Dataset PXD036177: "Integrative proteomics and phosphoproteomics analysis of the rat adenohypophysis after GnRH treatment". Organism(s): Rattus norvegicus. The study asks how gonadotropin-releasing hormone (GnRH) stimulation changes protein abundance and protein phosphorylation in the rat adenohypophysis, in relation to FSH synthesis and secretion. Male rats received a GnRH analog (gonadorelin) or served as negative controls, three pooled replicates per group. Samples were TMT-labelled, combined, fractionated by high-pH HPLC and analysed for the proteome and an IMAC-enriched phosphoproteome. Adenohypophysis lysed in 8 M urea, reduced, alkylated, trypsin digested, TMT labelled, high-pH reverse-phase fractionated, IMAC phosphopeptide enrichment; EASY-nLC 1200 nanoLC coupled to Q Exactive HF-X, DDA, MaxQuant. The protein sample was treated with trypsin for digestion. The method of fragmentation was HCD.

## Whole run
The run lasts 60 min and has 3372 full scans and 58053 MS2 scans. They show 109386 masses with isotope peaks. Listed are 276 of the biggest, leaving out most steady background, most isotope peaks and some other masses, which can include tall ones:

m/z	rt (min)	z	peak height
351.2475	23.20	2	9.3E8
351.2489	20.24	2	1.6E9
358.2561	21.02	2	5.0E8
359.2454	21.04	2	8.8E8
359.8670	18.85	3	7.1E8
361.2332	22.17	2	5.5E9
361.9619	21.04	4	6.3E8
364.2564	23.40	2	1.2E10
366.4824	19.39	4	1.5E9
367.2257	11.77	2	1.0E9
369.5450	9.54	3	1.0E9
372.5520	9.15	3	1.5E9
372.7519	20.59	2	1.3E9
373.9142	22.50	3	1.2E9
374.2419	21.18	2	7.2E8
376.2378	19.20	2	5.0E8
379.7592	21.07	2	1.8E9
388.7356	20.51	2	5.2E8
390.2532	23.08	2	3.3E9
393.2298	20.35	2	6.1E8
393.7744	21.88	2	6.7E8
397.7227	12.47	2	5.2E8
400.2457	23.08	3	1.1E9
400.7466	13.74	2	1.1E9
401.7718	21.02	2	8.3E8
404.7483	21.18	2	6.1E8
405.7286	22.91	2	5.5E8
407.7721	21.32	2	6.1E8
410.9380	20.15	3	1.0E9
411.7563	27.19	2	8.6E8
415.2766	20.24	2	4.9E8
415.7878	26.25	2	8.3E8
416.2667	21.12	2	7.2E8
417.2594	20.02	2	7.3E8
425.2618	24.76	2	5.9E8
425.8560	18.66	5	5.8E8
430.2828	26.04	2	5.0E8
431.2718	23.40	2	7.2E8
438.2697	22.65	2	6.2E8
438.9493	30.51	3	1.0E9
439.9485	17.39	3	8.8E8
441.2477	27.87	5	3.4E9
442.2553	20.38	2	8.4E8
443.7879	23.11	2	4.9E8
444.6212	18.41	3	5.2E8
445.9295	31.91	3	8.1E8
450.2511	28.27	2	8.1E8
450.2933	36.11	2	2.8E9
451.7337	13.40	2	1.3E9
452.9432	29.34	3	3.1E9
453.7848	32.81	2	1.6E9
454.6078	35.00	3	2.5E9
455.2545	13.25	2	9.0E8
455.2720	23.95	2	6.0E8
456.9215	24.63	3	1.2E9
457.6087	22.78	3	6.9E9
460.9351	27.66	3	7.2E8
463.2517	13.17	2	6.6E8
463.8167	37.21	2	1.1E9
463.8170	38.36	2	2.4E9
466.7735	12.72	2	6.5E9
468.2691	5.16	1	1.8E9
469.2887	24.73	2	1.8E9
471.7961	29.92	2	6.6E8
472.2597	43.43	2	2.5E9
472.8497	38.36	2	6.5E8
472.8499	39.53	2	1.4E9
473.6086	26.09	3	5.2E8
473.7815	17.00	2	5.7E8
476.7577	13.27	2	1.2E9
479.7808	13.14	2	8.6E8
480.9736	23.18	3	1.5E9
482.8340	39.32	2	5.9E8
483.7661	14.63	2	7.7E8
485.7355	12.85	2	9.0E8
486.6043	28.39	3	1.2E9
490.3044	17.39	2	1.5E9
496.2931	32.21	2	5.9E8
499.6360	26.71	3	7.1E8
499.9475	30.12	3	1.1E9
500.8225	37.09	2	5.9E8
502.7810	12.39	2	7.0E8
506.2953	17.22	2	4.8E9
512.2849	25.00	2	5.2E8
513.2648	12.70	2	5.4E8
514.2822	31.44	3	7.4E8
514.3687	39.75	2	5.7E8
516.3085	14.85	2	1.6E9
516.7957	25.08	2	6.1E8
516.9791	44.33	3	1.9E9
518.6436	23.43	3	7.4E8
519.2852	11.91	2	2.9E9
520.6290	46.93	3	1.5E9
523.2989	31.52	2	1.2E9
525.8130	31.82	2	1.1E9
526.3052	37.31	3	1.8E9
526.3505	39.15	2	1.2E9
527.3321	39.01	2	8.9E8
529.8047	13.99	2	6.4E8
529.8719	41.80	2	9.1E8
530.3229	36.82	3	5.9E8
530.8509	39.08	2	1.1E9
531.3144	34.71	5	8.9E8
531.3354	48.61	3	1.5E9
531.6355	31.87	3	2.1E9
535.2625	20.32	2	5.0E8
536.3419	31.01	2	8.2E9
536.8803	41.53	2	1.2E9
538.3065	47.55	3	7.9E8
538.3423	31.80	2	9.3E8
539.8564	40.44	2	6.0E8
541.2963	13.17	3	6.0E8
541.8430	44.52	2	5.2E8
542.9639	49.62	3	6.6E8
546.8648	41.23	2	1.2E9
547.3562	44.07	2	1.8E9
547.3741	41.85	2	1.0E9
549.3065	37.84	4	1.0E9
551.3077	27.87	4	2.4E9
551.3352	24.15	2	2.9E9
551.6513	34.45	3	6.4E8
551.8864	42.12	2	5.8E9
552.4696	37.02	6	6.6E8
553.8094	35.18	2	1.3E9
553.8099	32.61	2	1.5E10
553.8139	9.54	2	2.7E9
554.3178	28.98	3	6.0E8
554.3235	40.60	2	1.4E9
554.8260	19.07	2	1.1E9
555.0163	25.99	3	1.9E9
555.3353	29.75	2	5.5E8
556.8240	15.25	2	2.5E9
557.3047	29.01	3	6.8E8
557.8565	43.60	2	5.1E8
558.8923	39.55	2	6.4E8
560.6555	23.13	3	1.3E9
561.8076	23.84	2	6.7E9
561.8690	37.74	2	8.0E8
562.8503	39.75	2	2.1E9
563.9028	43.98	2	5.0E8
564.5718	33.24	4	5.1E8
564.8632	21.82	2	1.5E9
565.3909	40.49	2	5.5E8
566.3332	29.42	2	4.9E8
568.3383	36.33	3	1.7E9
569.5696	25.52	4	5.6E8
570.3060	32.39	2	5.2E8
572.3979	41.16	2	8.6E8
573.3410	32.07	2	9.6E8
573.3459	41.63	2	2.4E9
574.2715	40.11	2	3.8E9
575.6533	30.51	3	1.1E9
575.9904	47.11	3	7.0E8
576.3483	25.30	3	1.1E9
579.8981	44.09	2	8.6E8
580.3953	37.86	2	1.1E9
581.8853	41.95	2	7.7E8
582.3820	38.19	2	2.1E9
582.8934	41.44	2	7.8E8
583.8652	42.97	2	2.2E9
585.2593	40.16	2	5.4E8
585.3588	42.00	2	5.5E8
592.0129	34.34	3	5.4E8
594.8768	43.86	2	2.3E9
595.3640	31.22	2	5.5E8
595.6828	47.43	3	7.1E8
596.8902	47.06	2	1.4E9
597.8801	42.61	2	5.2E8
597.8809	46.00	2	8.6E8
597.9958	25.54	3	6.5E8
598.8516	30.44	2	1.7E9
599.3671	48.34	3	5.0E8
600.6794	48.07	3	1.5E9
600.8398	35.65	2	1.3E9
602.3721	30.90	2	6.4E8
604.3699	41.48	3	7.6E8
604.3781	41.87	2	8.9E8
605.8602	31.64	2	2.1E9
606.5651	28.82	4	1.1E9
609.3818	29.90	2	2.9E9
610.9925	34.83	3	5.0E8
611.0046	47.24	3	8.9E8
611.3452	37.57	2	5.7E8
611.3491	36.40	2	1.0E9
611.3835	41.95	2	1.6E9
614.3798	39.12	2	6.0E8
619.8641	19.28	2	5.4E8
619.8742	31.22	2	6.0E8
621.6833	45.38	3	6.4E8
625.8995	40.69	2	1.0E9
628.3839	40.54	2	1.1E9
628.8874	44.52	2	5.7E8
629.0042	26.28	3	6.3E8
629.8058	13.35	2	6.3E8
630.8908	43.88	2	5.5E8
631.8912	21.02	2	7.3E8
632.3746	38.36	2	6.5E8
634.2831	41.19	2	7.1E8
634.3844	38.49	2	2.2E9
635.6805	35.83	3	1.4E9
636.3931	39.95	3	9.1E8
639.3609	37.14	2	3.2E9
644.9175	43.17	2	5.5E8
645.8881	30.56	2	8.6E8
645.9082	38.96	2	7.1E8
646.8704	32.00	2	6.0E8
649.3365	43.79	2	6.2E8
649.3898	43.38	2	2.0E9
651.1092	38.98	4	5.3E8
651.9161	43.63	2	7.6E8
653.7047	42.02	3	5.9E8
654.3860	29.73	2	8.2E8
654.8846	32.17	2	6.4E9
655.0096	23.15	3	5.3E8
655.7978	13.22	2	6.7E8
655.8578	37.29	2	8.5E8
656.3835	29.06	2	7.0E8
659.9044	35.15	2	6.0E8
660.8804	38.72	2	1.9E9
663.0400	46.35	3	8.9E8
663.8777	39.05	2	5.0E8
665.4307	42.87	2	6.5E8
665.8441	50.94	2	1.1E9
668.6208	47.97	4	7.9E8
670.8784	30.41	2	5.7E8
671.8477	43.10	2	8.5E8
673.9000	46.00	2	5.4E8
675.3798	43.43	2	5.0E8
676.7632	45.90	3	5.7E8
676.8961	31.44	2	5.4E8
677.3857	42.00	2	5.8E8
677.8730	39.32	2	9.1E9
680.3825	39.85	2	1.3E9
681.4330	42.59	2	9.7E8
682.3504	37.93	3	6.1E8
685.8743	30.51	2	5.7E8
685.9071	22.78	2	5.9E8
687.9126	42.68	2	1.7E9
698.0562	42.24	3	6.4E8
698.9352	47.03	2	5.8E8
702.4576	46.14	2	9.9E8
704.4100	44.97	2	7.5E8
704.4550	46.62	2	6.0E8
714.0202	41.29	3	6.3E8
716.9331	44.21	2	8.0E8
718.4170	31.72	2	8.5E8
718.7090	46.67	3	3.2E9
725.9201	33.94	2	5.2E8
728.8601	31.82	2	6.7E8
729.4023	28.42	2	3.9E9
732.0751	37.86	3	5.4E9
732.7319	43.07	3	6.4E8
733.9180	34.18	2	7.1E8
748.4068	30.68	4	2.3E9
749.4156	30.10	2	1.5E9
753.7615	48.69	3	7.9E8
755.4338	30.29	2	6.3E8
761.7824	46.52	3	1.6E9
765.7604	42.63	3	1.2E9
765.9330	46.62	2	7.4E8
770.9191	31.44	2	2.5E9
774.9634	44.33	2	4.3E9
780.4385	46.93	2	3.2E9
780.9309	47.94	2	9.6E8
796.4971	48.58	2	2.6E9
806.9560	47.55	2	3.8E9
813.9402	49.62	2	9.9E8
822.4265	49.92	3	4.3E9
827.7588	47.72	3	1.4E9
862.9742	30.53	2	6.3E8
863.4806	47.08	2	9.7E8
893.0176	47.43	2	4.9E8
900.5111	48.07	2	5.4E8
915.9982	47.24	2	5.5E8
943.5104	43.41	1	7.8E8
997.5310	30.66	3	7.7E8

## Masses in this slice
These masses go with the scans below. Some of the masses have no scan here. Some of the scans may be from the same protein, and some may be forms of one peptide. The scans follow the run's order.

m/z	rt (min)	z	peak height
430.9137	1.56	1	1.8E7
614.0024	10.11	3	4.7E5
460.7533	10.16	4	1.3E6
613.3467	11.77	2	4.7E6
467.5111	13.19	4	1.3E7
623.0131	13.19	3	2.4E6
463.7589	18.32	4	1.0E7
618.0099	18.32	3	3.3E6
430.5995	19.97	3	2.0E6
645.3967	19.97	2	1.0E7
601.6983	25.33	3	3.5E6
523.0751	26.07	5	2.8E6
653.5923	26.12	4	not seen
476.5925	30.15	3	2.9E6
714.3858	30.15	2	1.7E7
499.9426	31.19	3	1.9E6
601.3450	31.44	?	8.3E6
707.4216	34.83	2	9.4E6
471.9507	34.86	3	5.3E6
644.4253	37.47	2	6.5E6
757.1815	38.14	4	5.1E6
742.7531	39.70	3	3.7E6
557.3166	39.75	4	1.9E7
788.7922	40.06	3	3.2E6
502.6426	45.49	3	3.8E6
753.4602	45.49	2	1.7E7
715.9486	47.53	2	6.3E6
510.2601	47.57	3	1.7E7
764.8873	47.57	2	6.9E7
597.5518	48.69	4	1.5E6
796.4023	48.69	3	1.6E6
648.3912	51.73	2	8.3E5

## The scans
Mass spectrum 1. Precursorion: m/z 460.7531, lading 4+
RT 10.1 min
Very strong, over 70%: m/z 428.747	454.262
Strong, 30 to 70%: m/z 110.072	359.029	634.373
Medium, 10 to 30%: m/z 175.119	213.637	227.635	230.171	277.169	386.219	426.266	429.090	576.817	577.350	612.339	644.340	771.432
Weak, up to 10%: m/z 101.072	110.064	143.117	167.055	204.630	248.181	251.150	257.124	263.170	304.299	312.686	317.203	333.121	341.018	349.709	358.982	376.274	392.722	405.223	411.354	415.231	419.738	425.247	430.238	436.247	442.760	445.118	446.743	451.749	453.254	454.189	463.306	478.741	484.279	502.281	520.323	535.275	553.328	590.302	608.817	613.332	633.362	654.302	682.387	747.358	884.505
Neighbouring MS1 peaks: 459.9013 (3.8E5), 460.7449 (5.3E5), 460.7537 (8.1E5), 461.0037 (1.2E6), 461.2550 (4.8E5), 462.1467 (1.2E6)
Fragment assignments: y1 376.274 | y2 463.306 | y3 520.323 | y4 577.350 | y5 634.373 | y6 771.432 | y6++ 386.219 | y7 884.505 | y7++ 442.760 | y10++ 608.817 | y11++ 644.340 | b1 317.203 | b2 454.262 | b2++ 227.635 | b3 553.328 | b3++ 277.169 | b4++ 312.686 | b6++ 405.223 | b7++ 478.741 | y10-CH4SO++ 576.817 | y11-CH4SO++ 612.339 | b2-H2O 436.247 | a2 426.266 | internal LH 251.150 | internal AGQ 257.124 | internal GQM(ox) 333.121 | immonium Q 101.072 | immonium H 110.072 | tag ion 230.171
Proposed peptide: (tmt)-SHVAGQM(ox)LHGGGSK(tmt)
Assignment confidence: 99%
Protein: Carnitine O-acetyltransferase (Crat, Q704S8)

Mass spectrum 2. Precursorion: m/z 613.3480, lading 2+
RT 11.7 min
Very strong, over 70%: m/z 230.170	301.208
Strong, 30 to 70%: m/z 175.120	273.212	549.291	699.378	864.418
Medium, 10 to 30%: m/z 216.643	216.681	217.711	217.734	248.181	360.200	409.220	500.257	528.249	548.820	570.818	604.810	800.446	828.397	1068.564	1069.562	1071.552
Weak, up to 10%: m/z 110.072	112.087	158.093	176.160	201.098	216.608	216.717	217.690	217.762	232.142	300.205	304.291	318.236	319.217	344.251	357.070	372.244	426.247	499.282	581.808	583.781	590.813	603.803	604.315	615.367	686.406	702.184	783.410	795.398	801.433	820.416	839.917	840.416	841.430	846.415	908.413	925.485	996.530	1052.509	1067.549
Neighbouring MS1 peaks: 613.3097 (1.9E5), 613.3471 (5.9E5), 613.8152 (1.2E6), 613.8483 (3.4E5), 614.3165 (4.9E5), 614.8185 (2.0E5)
Fragment assignments: y1 175.120 | y4 426.247 | y8 783.410 | y10 925.485 | b1 301.208 | b2 372.244 | b5 615.367 | b6 686.406 | b7 800.446 | y1-NH3 158.093 | y4-NH3 409.220 | a1 273.212 | a2 344.251 | immonium R-NH3 112.087 | tag ion 230.170
Proposed peptide: (tmt)-AAATAANPGPR
Assignment confidence: 99%
Protein: Centrosomal protein 170B (Cep170b, D4A1G8)

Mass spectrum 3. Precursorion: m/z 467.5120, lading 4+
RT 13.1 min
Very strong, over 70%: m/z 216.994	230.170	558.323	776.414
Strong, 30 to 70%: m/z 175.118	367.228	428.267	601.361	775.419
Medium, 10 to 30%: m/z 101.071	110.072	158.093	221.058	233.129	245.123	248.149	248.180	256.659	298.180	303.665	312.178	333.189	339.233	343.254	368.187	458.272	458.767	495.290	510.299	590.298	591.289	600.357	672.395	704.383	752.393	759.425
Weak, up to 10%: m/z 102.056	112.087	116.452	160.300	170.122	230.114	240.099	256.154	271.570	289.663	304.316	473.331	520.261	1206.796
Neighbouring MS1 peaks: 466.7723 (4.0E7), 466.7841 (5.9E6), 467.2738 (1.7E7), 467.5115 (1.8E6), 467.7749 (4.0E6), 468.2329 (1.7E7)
Fragment assignments: y2 473.331 | y5++ 428.267 | y7++ 558.323 | b1 367.228 | b2 495.290 | b2++ 248.149 | b3++ 312.178 | b4 752.393 | b3-NH3++ 303.665 | b4-NH3++ 368.187 | a1 339.233 | immonium Q 101.071 | immonium E 102.056 | immonium H 110.072 | immonium R-NH3 112.087 | tag ion 230.170
Proposed peptide: (tmt)-HQQEPYPERPK(tmt)
Assignment confidence: 99%
Protein: Centrosomal protein 170B (Cep170b, D4A1G8)

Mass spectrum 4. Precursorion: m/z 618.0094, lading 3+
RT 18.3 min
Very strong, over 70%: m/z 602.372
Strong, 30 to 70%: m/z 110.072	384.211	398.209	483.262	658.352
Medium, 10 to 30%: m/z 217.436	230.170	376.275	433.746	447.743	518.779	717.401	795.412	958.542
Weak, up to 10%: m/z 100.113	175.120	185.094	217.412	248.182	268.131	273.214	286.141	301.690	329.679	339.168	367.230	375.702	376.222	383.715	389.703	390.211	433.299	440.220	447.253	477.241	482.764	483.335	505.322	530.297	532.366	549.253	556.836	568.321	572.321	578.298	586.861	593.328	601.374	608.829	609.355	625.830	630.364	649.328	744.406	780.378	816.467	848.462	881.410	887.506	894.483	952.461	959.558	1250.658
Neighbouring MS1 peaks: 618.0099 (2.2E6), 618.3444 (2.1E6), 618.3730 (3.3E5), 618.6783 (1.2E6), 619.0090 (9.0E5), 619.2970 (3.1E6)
Fragment assignments: y1 376.275 | y2 505.322 | y3 602.372 | y3++ 301.690 | y4 717.401 | y5 816.467 | y6 887.506 | y7 958.542 | b1 367.230 | b2 530.297 | b3 658.352 | b3++ 329.679 | b4 795.412 | b4++ 398.209 | b5 894.483 | b5++ 447.743 | b6++ 483.262 | b7++ 518.779 | b8++ 568.321 | b9 1250.658 | b9++ 625.830 | a3 630.364 | internal AVD 286.141 | immonium H 110.072 | tag ion 230.170
Proposed peptide: (tmt)-HYQHVAAVDPEK(tmt)
Assignment confidence: 99%
Protein: Amyloid beta precursor like protein 1 (Aplp1, A6J9X4)

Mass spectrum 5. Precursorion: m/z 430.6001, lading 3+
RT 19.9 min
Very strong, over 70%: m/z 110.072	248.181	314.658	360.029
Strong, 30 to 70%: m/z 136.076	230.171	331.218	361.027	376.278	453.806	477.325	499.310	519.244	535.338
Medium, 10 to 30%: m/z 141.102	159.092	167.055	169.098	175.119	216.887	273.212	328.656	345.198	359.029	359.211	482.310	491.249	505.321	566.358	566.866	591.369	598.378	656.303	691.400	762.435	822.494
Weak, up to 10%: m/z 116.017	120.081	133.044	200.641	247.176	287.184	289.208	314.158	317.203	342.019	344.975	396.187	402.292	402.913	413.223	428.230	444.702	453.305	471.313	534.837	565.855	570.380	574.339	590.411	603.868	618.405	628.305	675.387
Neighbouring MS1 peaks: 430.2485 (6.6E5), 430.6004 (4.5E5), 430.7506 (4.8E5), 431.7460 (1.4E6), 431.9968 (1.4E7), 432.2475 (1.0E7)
Fragment assignments: y1 376.278 | y2 477.325 | y3 591.369 | b1 331.218 | b3 499.310 | b4 598.378 | y3-NH3 574.339 | y3-H2O++ 287.184 | y4-NH3 675.387 | a3 471.313 | a4 570.380 | tag ion 230.171
Proposed peptide: (tmt)-TPAVTNTK(tmt)
Assignment confidence: 99%
Protein: MAPK-interacting and spindle-stabilizing protein-like (Mapk1ip1l, A6KE44)

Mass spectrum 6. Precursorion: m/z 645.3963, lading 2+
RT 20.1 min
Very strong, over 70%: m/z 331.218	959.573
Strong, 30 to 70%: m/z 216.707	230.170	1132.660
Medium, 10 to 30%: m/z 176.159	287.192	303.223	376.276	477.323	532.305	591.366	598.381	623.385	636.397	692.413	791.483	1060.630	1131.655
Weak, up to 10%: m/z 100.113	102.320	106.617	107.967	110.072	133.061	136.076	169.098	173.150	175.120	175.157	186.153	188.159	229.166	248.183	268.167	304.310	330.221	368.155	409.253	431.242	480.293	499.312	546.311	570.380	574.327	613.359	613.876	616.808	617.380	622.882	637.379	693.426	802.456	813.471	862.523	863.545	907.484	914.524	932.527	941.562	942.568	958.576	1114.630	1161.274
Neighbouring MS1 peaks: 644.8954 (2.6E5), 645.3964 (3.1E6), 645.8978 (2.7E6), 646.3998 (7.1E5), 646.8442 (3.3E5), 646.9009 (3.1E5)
Same neutral mass as scan 5, in a different charge state and at about the same time. Recurring here: scan 5's b1, b3, b4, y1, y2 and y3.
Fragment assignments: y1 376.276 | y2 477.323 | y3 591.366 | y4 692.413 | y5 791.483 | y6 862.523 | y7 959.573 | y7++ 480.293 | b1 331.218 | b3 499.312 | b4 598.381 | b6 813.471 | b7 914.524 | y7-H2O 941.562 | a1 303.223 | a4 570.380 | p-H2O++ 636.397 | internal PA 169.098 | internal PAV 268.167 | tag ion 230.170
Proposed peptide: (tmt)-TPAVTNTK(tmt)
Assignment confidence: 99%
Protein: MAPK-interacting and spindle-stabilizing protein-like (Mapk1ip1l, A6KE44)

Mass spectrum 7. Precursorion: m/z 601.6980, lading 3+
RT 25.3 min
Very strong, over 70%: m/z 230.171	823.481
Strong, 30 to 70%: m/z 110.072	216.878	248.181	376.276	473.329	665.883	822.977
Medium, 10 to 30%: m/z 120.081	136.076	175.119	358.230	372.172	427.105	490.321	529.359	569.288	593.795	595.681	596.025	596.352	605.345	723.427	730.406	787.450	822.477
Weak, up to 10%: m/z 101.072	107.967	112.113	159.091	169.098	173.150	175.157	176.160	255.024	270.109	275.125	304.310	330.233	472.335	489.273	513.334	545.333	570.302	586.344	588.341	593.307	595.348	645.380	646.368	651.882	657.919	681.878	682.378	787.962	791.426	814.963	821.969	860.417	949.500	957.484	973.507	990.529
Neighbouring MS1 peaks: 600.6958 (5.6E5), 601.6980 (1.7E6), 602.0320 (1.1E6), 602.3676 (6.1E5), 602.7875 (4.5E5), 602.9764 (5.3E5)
Fragment assignments: y1 376.276 | y2 473.329 | y4++ 472.335 | y5++ 529.359 | y7++ 657.919 | y8++ 723.427 | b1 358.230 | b2 489.273 | b5 860.417 | b6 973.507 | b7++ 665.883 | a1 330.233 | p-NH3+++ 596.025 | immonium Q 101.072 | tag ion 230.171
Proposed peptide: (tmt)-QMQENLK(tmt)PK(tmt)
Assignment confidence: 99%
Protein: Protein-tyrosine kinase 2-beta (Ptk2b, P70600)

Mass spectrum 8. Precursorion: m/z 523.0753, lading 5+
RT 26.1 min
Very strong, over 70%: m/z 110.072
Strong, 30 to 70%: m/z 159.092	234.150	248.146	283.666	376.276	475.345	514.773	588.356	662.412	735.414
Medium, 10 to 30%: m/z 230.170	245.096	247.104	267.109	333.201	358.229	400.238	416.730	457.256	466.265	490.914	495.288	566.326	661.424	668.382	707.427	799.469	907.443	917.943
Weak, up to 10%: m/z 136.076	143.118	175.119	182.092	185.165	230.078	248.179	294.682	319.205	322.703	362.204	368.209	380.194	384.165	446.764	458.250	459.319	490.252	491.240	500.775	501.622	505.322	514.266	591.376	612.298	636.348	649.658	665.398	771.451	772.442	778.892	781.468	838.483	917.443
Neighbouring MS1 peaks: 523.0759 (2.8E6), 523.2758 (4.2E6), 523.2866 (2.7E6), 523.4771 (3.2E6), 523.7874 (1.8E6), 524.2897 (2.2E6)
Fragment assignments: y1 376.276 | y2 475.345 | y3 661.424 | y10++ 778.892 | y12++ 917.443 | y13+++ 649.658 | b1 358.229 | b2 495.288 | b2++ 248.146 | b3 566.326 | b3++ 283.666 | b4 665.398 | b4++ 333.201 | b6++ 446.764 | b13++ 907.443 | y3-NH3++ 322.703 | internal EH 267.109 | immonium H 110.072 | immonium Y 136.076 | immonium W 159.092 | tag ion 230.170 | y12++ iso1 917.943
Proposed peptide: (tmt)-QHAVINYDQDRDEHWVK(tmt)
Assignment confidence: 99%
Protein: Centrosomal protein 170B (Cep170b, D4A1G8)

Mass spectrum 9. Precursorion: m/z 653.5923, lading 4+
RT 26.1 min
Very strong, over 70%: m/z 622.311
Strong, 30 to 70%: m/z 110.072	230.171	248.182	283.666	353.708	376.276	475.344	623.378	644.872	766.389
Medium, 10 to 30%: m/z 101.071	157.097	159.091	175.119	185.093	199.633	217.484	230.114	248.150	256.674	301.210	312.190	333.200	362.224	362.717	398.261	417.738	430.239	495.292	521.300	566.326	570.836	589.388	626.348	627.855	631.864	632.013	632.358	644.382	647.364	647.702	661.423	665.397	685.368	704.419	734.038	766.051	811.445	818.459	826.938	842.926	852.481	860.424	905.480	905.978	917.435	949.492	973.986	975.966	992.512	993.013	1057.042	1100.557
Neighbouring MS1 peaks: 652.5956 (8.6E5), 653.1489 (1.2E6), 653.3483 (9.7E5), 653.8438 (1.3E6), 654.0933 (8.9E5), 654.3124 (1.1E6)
The same neutral mass as scan 8, at another charge and at about the same time. The peaks in common include that scan's b3, b3++, b4, b4++, y1, y2, y3 and y12++.
Fragment assignments: y1 376.276 | y2 475.344 | y3 661.423 | y11++ 860.424 | y12++ 917.435 | y13++ 973.986 | b2 495.292 | b2++ 248.150 | b3 566.326 | b3++ 283.666 | b4 665.397 | b4++ 333.200 | b12++ 842.926 | b14++ 975.966 | immonium Q 101.071 | immonium H 110.072 | immonium W 159.091 | tag ion 230.171
Proposed peptide: (tmt)-QHAVINYDQDRDEHWVK(tmt)
Assignment confidence: 99%
Protein: Centrosomal protein 170B (Cep170b, D4A1G8)

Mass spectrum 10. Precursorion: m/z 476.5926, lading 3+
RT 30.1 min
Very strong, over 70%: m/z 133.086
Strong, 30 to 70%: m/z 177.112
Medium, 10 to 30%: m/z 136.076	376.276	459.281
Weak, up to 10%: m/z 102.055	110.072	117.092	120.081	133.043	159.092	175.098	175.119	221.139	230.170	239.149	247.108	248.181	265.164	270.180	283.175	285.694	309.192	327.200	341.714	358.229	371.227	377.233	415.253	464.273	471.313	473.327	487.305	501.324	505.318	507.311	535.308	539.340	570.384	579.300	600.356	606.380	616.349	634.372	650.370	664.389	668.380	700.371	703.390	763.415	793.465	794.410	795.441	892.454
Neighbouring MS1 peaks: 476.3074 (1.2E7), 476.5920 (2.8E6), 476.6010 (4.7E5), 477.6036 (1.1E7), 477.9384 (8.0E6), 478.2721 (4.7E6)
Fragment assignments: y1 376.276 | y2 505.318 | b1 377.233 | b2 464.273 | b3 535.308 | b4 634.372 | b5 794.410 | y2-H2O 487.305 | y3-H2O 616.349 | a3 507.311 | a4 606.380 | immonium E 102.055 | immonium F 120.081 | immonium C(cam) 133.043 | tag ion 230.170
Proposed peptide: (tmt)-FSAVC(cam)EEK(tmt)
Assignment confidence: 99%
Protein: WASH complex subunit 3 (Washc3, D3ZKX1)

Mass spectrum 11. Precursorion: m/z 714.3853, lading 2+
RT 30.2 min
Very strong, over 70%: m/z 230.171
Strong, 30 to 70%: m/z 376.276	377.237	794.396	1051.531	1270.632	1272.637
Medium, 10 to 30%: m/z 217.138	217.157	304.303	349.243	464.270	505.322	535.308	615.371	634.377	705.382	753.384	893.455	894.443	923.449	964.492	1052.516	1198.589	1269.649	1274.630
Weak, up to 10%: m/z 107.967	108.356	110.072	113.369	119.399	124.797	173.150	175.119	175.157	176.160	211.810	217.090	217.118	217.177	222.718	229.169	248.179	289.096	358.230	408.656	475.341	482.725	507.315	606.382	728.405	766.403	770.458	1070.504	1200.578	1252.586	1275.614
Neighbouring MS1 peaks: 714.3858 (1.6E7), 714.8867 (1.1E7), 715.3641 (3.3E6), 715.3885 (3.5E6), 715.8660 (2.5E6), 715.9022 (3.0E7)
The same neutral mass as scan 10, in a different charge state and at about the same time. Recurring here: that scan's b1, b2, b3, b4, b5, y1 and y2.
Fragment assignments: y1 376.276 | y2 505.322 | y5 893.455 | y6 964.492 | y7 1051.531 | b1 377.237 | b2 464.270 | b3 535.308 | b4 634.377 | b5 794.396 | b6 923.449 | a1 349.243 | a3 507.315 | a4 606.382 | p-H2O++ 705.382 | tag ion 230.171
Proposed peptide: (tmt)-FSAVC(cam)EEK(tmt)
Assignment confidence: 99%
Protein: WASH complex subunit 3 (Washc3, D3ZKX1)

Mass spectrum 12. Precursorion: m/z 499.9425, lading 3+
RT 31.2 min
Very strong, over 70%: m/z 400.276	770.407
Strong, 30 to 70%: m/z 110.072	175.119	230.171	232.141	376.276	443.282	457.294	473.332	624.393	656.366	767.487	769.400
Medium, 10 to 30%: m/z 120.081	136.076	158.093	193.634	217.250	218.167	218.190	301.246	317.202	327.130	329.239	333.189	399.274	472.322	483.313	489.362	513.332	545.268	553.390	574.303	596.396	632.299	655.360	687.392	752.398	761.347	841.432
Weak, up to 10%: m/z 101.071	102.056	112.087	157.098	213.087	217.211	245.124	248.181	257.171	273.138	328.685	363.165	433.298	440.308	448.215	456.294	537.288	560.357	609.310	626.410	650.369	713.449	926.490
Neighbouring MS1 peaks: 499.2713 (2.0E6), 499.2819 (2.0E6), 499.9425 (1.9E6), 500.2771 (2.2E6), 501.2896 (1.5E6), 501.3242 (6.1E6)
Fragment assignments: y1 175.119 | y3 333.189 | y4 448.215 | y5 545.268 | y5++ 273.138 | y6 632.299 | y7 761.347 | b1 317.202 | b4 624.393 | y1-NH3 158.093 | y2-NH3 245.124 | a3 483.313 | a4 596.396 | immonium E 102.056 | immonium R-NH3 112.087 | tag ion 230.171
Proposed peptide: (tmt)-SPPLLESPDASR
Assignment confidence: 90%
Protein: Sorting nexin-17 (Snx17, Q6AYS6)

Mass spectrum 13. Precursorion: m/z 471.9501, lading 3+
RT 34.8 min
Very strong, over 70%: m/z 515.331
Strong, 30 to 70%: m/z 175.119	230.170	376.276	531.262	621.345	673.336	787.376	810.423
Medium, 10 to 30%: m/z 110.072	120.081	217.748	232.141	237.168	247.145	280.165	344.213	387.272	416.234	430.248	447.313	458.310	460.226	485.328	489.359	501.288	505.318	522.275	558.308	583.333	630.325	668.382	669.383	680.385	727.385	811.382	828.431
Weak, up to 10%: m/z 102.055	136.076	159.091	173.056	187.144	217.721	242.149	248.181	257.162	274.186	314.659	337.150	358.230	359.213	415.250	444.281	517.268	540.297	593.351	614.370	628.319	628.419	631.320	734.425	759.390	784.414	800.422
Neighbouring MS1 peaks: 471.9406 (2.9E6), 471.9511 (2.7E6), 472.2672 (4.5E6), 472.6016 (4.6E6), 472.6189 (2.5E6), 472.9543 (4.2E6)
Fragment assignments: y1 376.276 | y2++ 237.168 | b2 460.226 | b3 531.262 | b4 628.319 | b5 727.385 | b6 828.431 | b6-H2O 810.423 | tag ion 230.170
Proposed peptide: (tmt)-DDAPVTLPK(tmt)
Assignment confidence: 99%
Protein: Amyloid beta precursor like protein 1 (Aplp1, A6J9X4)
Probably co-isolated: (tmt)-EYVIPSLAHR (3+), giving y1 175.119 | b2 522.275 | y5 583.333 | b3 621.345 | y6 680.385 | b4 734.425

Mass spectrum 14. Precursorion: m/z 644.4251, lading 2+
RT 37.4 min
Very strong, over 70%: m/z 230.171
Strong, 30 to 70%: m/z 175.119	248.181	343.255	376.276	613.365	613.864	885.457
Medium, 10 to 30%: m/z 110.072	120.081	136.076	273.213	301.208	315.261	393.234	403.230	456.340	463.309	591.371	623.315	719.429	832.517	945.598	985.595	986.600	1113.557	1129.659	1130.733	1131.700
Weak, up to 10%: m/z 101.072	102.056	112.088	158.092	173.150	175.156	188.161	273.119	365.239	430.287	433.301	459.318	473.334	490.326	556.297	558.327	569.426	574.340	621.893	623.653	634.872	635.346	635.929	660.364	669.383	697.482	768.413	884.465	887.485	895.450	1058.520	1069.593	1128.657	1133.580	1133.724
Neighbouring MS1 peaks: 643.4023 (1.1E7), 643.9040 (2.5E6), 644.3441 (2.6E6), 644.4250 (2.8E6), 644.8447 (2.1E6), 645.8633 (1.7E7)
Fragment assignments: y1 376.276 | y2 463.309 | y3 591.371 | y4 719.429 | y5 832.517 | y6 945.598 | b1 343.255 | b2 456.340 | b3 569.426 | b4 697.482 | y3-NH3 574.340 | a1 315.261 | immonium Q 101.072 | tag ion 230.171
Proposed peptide: (tmt)-LLLQQSK(tmt)
Assignment confidence: 99%
Protein: Rho/Rac guanine nucleotide exchange factor 18 (Arhgef18, A0A8I5ZLL3)
Probably co-isolated: (tmt)-YYLTDIDR (2+), giving y1 175.119 | y3 403.230 | b2 556.297 | b3 669.383 | b5 885.457 | y7 895.450

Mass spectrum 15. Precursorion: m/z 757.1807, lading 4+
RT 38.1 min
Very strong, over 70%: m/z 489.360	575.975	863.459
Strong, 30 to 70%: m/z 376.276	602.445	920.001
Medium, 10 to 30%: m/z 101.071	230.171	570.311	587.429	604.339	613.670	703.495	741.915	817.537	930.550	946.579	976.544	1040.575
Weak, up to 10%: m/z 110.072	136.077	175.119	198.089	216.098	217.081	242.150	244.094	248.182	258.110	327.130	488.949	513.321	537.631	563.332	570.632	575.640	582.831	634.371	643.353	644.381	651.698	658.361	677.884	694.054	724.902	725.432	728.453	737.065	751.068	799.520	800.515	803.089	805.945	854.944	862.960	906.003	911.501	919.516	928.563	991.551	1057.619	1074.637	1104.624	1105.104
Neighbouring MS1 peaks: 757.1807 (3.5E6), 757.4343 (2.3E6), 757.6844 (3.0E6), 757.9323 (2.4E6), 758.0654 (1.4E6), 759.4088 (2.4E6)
Fragment assignments: y1 376.276 | y2 489.360 | y3 602.445 | y4 703.495 | y5 817.537 | y6 946.579 | y7 1074.637 | b1 587.429 | b5++ 513.321 | b7++ 634.371 | b8++ 677.884 | b9++ 741.915 | b10++ 805.945 | b10+++ 537.631 | b11++ 863.459 | b11+++ 575.975 | b12++ 920.001 | b12+++ 613.670 | b13++ 976.544 | b14++ 1040.575 | b14+++ 694.054 | b15++ 1105.104 | b15+++ 737.065 | y5-H2O 799.520 | y5-NH3 800.515 | y6-H2O 928.563 | y7-NH3 1057.619 | b11-NH3++ 854.944 | internal QS-H2O 198.089 | internal QS 216.098 | internal LQ 242.150 | internal QD 244.094 | internal QE 258.110 | immonium Q 101.071 | immonium H 110.072 | tag ion 230.171
Proposed peptide: (tmt)-K(tmt)PFGHNQSQQDILQENTILK(tmt)
Assignment confidence: 99%
Protein: Tousled-like kinase 2 (Tlk2, A0A8I5ZZQ4)

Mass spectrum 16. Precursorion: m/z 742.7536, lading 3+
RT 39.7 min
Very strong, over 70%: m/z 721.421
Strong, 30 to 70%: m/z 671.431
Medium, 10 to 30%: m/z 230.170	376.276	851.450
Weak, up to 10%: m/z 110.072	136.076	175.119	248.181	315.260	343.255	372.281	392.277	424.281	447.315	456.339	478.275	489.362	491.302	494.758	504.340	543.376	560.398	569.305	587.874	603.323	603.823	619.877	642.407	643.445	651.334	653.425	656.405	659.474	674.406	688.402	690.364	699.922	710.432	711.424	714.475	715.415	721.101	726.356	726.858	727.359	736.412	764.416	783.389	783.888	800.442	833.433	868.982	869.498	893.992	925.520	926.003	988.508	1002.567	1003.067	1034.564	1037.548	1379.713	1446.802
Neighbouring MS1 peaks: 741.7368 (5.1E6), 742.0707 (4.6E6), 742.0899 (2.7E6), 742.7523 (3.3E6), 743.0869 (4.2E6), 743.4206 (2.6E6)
Fragment assignments: y1 376.276 | y2 491.302 | y3 651.334 | y4 764.416 | y5 851.450 | y6 988.508 | y6++ 494.758 | y9 1379.713 | y9++ 690.364 | y10++ 868.982 | y11++ 925.520 | b3++ 424.281 | b6++ 619.877 | b7++ 688.402 | b11++ 926.003 | y5-H2O 833.433 | p-CH4SO+++ 721.421 | immonium H 110.072 | tag ion 230.170
Proposed peptide: (tmt)-M(ox)IK(tmt)PFFHSLC(cam)DK(tmt)
Assignment confidence: 99%
Protein: Thioredoxin (Txn, P11232)

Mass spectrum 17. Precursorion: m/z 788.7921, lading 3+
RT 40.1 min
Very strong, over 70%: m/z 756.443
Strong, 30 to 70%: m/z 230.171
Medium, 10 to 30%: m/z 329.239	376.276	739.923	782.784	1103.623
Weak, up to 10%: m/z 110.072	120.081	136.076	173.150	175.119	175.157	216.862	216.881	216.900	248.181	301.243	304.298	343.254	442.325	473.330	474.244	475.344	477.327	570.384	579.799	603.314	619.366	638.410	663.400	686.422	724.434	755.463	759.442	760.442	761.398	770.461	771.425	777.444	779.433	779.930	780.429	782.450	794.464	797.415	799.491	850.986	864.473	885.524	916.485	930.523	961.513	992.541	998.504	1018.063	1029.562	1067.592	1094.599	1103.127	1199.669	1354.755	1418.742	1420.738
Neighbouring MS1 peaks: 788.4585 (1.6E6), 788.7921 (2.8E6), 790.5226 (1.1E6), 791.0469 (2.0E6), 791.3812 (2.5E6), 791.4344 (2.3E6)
Fragment assignments: y1 376.276 | y2 477.327 | y3 663.400 | y4 777.444 | y5 864.473 | y6 992.541 | y8++ 739.923 | y12++ 961.513 | y13++ 1018.063 | b1 329.239 | b2 442.325 | b3 570.384 | b6 885.524 | b8++ 686.422 | b11++ 850.986 | y4-H2O 759.442 | a1 301.243 | p-H2O+++ 782.450 | p-NH3+++ 782.784 | tag ion 230.171 | y4-H2O iso1 760.442
Proposed peptide: (tmt)-VIQLSDK(tmt)EQSNWTK(tmt) with an M+1 precursor
Assignment confidence: 99%
Protein: 5'-3' exoribonuclease 1 (Xrn1, D4ABN8)

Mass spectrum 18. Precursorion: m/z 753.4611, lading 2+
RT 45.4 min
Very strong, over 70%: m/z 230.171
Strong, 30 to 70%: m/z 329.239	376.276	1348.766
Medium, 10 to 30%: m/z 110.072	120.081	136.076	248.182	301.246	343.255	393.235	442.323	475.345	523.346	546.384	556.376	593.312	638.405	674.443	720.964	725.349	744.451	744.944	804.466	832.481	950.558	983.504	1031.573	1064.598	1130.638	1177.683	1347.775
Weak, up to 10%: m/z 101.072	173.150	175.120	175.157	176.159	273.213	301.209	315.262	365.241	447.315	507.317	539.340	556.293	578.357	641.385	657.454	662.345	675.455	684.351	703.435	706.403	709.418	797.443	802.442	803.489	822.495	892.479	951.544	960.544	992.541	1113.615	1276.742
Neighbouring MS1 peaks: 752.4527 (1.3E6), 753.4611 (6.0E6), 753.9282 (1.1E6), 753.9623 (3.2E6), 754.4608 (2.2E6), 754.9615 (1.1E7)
Fragment assignments: y1 376.276 | y2 475.345 | y3 546.384 | y4 674.443 | y5 803.489 | y6 950.558 | y7 1064.598 | y8 1177.683 | b1 329.239 | b2 442.323 | b3 556.376 | b4 703.435 | b5 832.481 | b6 960.544 | b7 1031.573 | b8 1130.638 | y5-H2O++ 393.235 | b3-NH3 539.340 | b8-NH3 1113.615 | a1 301.246 | p-H2O++ 744.451 | p-NH3++ 744.944 | immonium Q 101.072 | immonium F 120.081 | tag ion 230.171
Proposed peptide: (tmt)-VLNFEQAVK(tmt)
Assignment confidence: 99%
Protein: N-alpha-acetyltransferase 35, NatC auxiliary subunit (Naa35, Q6DKG0)

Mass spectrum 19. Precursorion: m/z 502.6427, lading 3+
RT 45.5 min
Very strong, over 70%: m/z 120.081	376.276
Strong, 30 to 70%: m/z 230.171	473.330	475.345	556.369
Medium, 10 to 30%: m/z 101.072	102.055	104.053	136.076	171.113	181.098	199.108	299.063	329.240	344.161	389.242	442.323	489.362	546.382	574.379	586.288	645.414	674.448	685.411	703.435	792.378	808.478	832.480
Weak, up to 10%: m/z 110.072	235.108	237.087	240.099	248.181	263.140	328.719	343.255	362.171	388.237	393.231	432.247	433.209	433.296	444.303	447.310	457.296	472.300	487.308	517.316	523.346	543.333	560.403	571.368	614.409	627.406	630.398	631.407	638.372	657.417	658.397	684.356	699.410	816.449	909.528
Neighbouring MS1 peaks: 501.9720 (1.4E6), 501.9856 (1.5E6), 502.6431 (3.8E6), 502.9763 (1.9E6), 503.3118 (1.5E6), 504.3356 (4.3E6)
The same neutral mass as scan 18, at another charge and at about the same time. Shared peaks include that scan's b2, b3, b4, b5, y1, y2, y3 and y4.
Fragment assignments: y1 376.276 | y2 475.345 | y3 546.382 | y4 674.448 | y8+++ 393.231 | b1 329.240 | b2 442.323 | b3 556.369 | b4 703.435 | b5 832.480 | y4-NH3 657.417 | internal AV 171.113 | immonium Q 101.072 | immonium E 102.055 | immonium F 120.081 | tag ion 230.171
Proposed peptide: (tmt)-VLNFEQAVK(tmt)
Assignment confidence: 99%
Protein: N-alpha-acetyltransferase 35, NatC auxiliary subunit (Naa35, Q6DKG0)

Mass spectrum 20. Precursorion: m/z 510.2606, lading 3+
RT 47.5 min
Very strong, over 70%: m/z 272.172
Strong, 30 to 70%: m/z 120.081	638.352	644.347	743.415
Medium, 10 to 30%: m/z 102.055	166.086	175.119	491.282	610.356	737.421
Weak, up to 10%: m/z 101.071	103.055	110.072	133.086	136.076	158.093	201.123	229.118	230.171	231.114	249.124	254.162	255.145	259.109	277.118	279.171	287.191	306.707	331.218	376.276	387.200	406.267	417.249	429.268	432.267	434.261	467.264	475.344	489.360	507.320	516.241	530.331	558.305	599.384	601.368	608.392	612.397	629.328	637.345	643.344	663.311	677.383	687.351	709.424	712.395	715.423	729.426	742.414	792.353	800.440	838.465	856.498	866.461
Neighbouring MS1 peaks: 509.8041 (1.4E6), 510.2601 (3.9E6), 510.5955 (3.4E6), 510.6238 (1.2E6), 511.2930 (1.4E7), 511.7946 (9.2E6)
Fragment assignments: y1 175.119 | y2 272.172 | y3 387.200 | y4 516.241 | y5 663.311 | y6 792.353 | b1 287.191 | b2 434.261 | b3 491.282 | b4 638.352 | b5 737.421 | b6 866.461 | y1-NH3 158.093 | y2-H2O 254.162 | y2-NH3 255.145 | a2 406.267 | a4 610.356 | a5 709.424 | a6 838.465 | internal VE-CO 201.123 | internal VE 229.118 | internal EF-CO 249.124 | internal EF-H2O 259.109 | internal EF 277.118 | immonium E 102.055 | immonium F 120.081 | tag ion 230.171
Proposed peptide: (tmt)-GFGFVEFEDPR
Assignment confidence: 99%
Protein: Serine/arginine-rich splicing factor 5 (Srsf5, Q09167)

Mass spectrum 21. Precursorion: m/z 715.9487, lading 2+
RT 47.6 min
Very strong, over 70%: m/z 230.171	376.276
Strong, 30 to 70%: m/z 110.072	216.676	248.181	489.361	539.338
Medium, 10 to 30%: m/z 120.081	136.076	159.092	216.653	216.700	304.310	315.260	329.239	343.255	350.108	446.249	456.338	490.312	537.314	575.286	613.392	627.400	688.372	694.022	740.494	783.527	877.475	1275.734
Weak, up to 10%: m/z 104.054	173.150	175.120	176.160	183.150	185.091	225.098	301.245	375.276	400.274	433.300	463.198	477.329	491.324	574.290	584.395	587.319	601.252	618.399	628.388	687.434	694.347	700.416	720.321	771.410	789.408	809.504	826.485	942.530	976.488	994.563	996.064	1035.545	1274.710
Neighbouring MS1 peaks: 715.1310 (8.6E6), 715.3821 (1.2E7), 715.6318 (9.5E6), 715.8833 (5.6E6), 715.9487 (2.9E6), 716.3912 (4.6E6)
Fragment assignments: no ion series assigned
Proposed peptide: unassigned

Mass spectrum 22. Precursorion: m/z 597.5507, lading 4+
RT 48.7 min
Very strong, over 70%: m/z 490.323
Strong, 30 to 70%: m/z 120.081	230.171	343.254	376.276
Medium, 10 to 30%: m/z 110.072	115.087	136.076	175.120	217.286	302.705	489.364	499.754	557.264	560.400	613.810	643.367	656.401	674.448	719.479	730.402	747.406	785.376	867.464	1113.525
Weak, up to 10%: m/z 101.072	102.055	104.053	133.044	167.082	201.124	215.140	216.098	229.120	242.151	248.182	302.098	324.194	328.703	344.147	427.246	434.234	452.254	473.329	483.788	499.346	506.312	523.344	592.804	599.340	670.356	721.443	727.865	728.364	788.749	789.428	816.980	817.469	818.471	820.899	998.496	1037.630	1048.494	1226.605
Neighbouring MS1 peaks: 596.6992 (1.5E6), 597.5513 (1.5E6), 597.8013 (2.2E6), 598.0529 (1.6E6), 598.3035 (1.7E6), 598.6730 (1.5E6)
Fragment assignments: y1 175.120 | y4 506.312 | y5 643.367 | y6 730.402 | y7 867.464 | y7++ 434.234 | y8 998.496 | y8++ 499.754 | y9 1113.525 | y9++ 557.264 | y10 1226.605 | y10++ 613.810 | y11++ 670.356 | y12++ 727.865 | y13++ 785.376 | y14++ 820.899 | b1 343.254 | b2 490.323 | b4 747.406 | b7 1048.494 | internal DL-CO 201.124 | internal DL 229.120 | internal ADD 302.098 | internal DDL 344.147 | immonium M 104.053 | immonium H 110.072 | immonium F 120.081 | immonium C(cam) 133.044 | tag ion 230.171 | y12++ iso1 728.364
Proposed peptide: (tmt)-LFPC(cam)ADDLLDMHSHFLAR
Assignment confidence: 99%
Protein: Rho/Rac guanine nucleotide exchange factor 18 (Arhgef18, A0A8I5ZLL3)

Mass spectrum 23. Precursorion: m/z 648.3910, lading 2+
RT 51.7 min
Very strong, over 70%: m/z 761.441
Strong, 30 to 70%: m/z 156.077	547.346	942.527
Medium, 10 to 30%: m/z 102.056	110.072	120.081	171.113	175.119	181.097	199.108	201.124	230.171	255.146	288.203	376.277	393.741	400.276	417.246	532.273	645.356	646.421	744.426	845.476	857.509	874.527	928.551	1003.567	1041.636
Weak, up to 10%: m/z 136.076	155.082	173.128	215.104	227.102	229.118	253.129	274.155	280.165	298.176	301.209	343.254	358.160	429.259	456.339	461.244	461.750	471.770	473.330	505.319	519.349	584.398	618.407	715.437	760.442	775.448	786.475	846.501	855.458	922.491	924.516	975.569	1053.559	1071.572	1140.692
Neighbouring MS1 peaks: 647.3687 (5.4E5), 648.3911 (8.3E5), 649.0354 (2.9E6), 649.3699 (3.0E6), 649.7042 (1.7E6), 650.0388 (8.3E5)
Fragment assignments: y1 156.077 | y2 255.146 | b1 343.254 | b2 456.339 | b3 584.398 | b4 715.437 | b5 786.475 | b6 857.509 | b7 928.551 | b8 1041.636 | b9 1140.692 | immonium H 110.072 | tag ion 230.171
Proposed peptide: (tmt)-LIQMAAALVH
Assignment confidence: 99%
Protein: 2',5'-phosphodiesterase 12 (Pde12, Q6AXQ5)

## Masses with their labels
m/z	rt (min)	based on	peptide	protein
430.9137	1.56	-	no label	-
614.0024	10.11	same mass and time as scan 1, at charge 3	(tmt)-SHVAGQM(ox)LHGGGSK(tmt)	Crat
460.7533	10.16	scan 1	(tmt)-SHVAGQM(ox)LHGGGSK(tmt)	Crat
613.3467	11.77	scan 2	(tmt)-AAATAANPGPR	Cep170b
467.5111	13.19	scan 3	(tmt)-HQQEPYPERPK(tmt)	Cep170b
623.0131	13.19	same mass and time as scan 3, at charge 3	(tmt)-HQQEPYPERPK(tmt)	Cep170b
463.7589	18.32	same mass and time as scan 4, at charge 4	(tmt)-HYQHVAAVDPEK(tmt)	Aplp1
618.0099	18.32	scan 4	(tmt)-HYQHVAAVDPEK(tmt)	Aplp1
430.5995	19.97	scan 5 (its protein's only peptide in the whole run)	(tmt)-TPAVTNTK(tmt)	Mapk1ip1l (rests on one peptide)
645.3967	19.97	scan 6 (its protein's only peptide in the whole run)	(tmt)-TPAVTNTK(tmt)	Mapk1ip1l (rests on one peptide)
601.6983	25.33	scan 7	(tmt)-QMQENLK(tmt)PK(tmt)	Ptk2b
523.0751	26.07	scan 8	(tmt)-QHAVINYDQDRDEHWVK(tmt)	Cep170b
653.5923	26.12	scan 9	(tmt)-QHAVINYDQDRDEHWVK(tmt)	Cep170b
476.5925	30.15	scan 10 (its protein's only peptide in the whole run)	(tmt)-FSAVC(cam)EEK(tmt)	Washc3 (rests on one peptide)
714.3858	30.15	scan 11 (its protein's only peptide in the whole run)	(tmt)-FSAVC(cam)EEK(tmt)	Washc3 (rests on one peptide)
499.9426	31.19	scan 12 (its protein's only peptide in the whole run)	(tmt)-SPPLLESPDASR	Snx17 (rests on one peptide)
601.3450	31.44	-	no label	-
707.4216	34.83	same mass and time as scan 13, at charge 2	(tmt)-DDAPVTLPK(tmt)	Aplp1
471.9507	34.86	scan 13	(tmt)-DDAPVTLPK(tmt)	Aplp1
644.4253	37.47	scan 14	(tmt)-LLLQQSK(tmt)	Arhgef18
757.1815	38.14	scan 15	(tmt)-K(tmt)PFGHNQSQQDILQENTILK(tmt)	Tlk2
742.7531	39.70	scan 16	(tmt)-M(ox)IK(tmt)PFFHSLC(cam)DK(tmt)	Txn
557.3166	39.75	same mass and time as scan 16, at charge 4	(tmt)-M(ox)IK(tmt)PFFHSLC(cam)DK(tmt)	Txn
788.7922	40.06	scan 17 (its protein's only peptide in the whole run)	(tmt)-VIQLSDK(tmt)EQSNWTK(tmt) with an M+1 precursor	Xrn1 (rests on one peptide)
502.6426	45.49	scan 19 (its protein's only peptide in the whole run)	(tmt)-VLNFEQAVK(tmt)	Naa35 (rests on one peptide)
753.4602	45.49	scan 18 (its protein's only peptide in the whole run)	(tmt)-VLNFEQAVK(tmt)	Naa35 (rests on one peptide)
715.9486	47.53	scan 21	no label	-
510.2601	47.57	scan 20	(tmt)-GFGFVEFEDPR	Srsf5
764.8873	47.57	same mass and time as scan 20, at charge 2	(tmt)-GFGFVEFEDPR	Srsf5
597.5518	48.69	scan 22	(tmt)-LFPC(cam)ADDLLDMHSHFLAR	Arhgef18
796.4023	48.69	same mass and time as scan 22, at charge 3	(tmt)-LFPC(cam)ADDLLDMHSHFLAR	Arhgef18
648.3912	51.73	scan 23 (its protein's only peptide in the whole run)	(tmt)-LIQMAAALVH	Pde12 (rests on one peptide)

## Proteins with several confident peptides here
- Scans 2, 3, 8 and 9: 3 peptides of Centrosomal protein 170B (Cep170b, D4A1G8). These scans cover residues 42-58, 186-196 and 1208-1218 of its 1575 residues.
- Scans 4 and 13: 2 peptides of Amyloid beta precursor like protein 1 (Aplp1, A6J9X4). These scans cover residues 434-445 and 521-529 of its 654 residues.
- Scans 14 and 22: 2 peptides of Rho/Rac guanine nucleotide exchange factor 18 (Arhgef18, A0A8I5ZLL3). These scans cover residues 526-543 and 601-607 of its 1402 residues.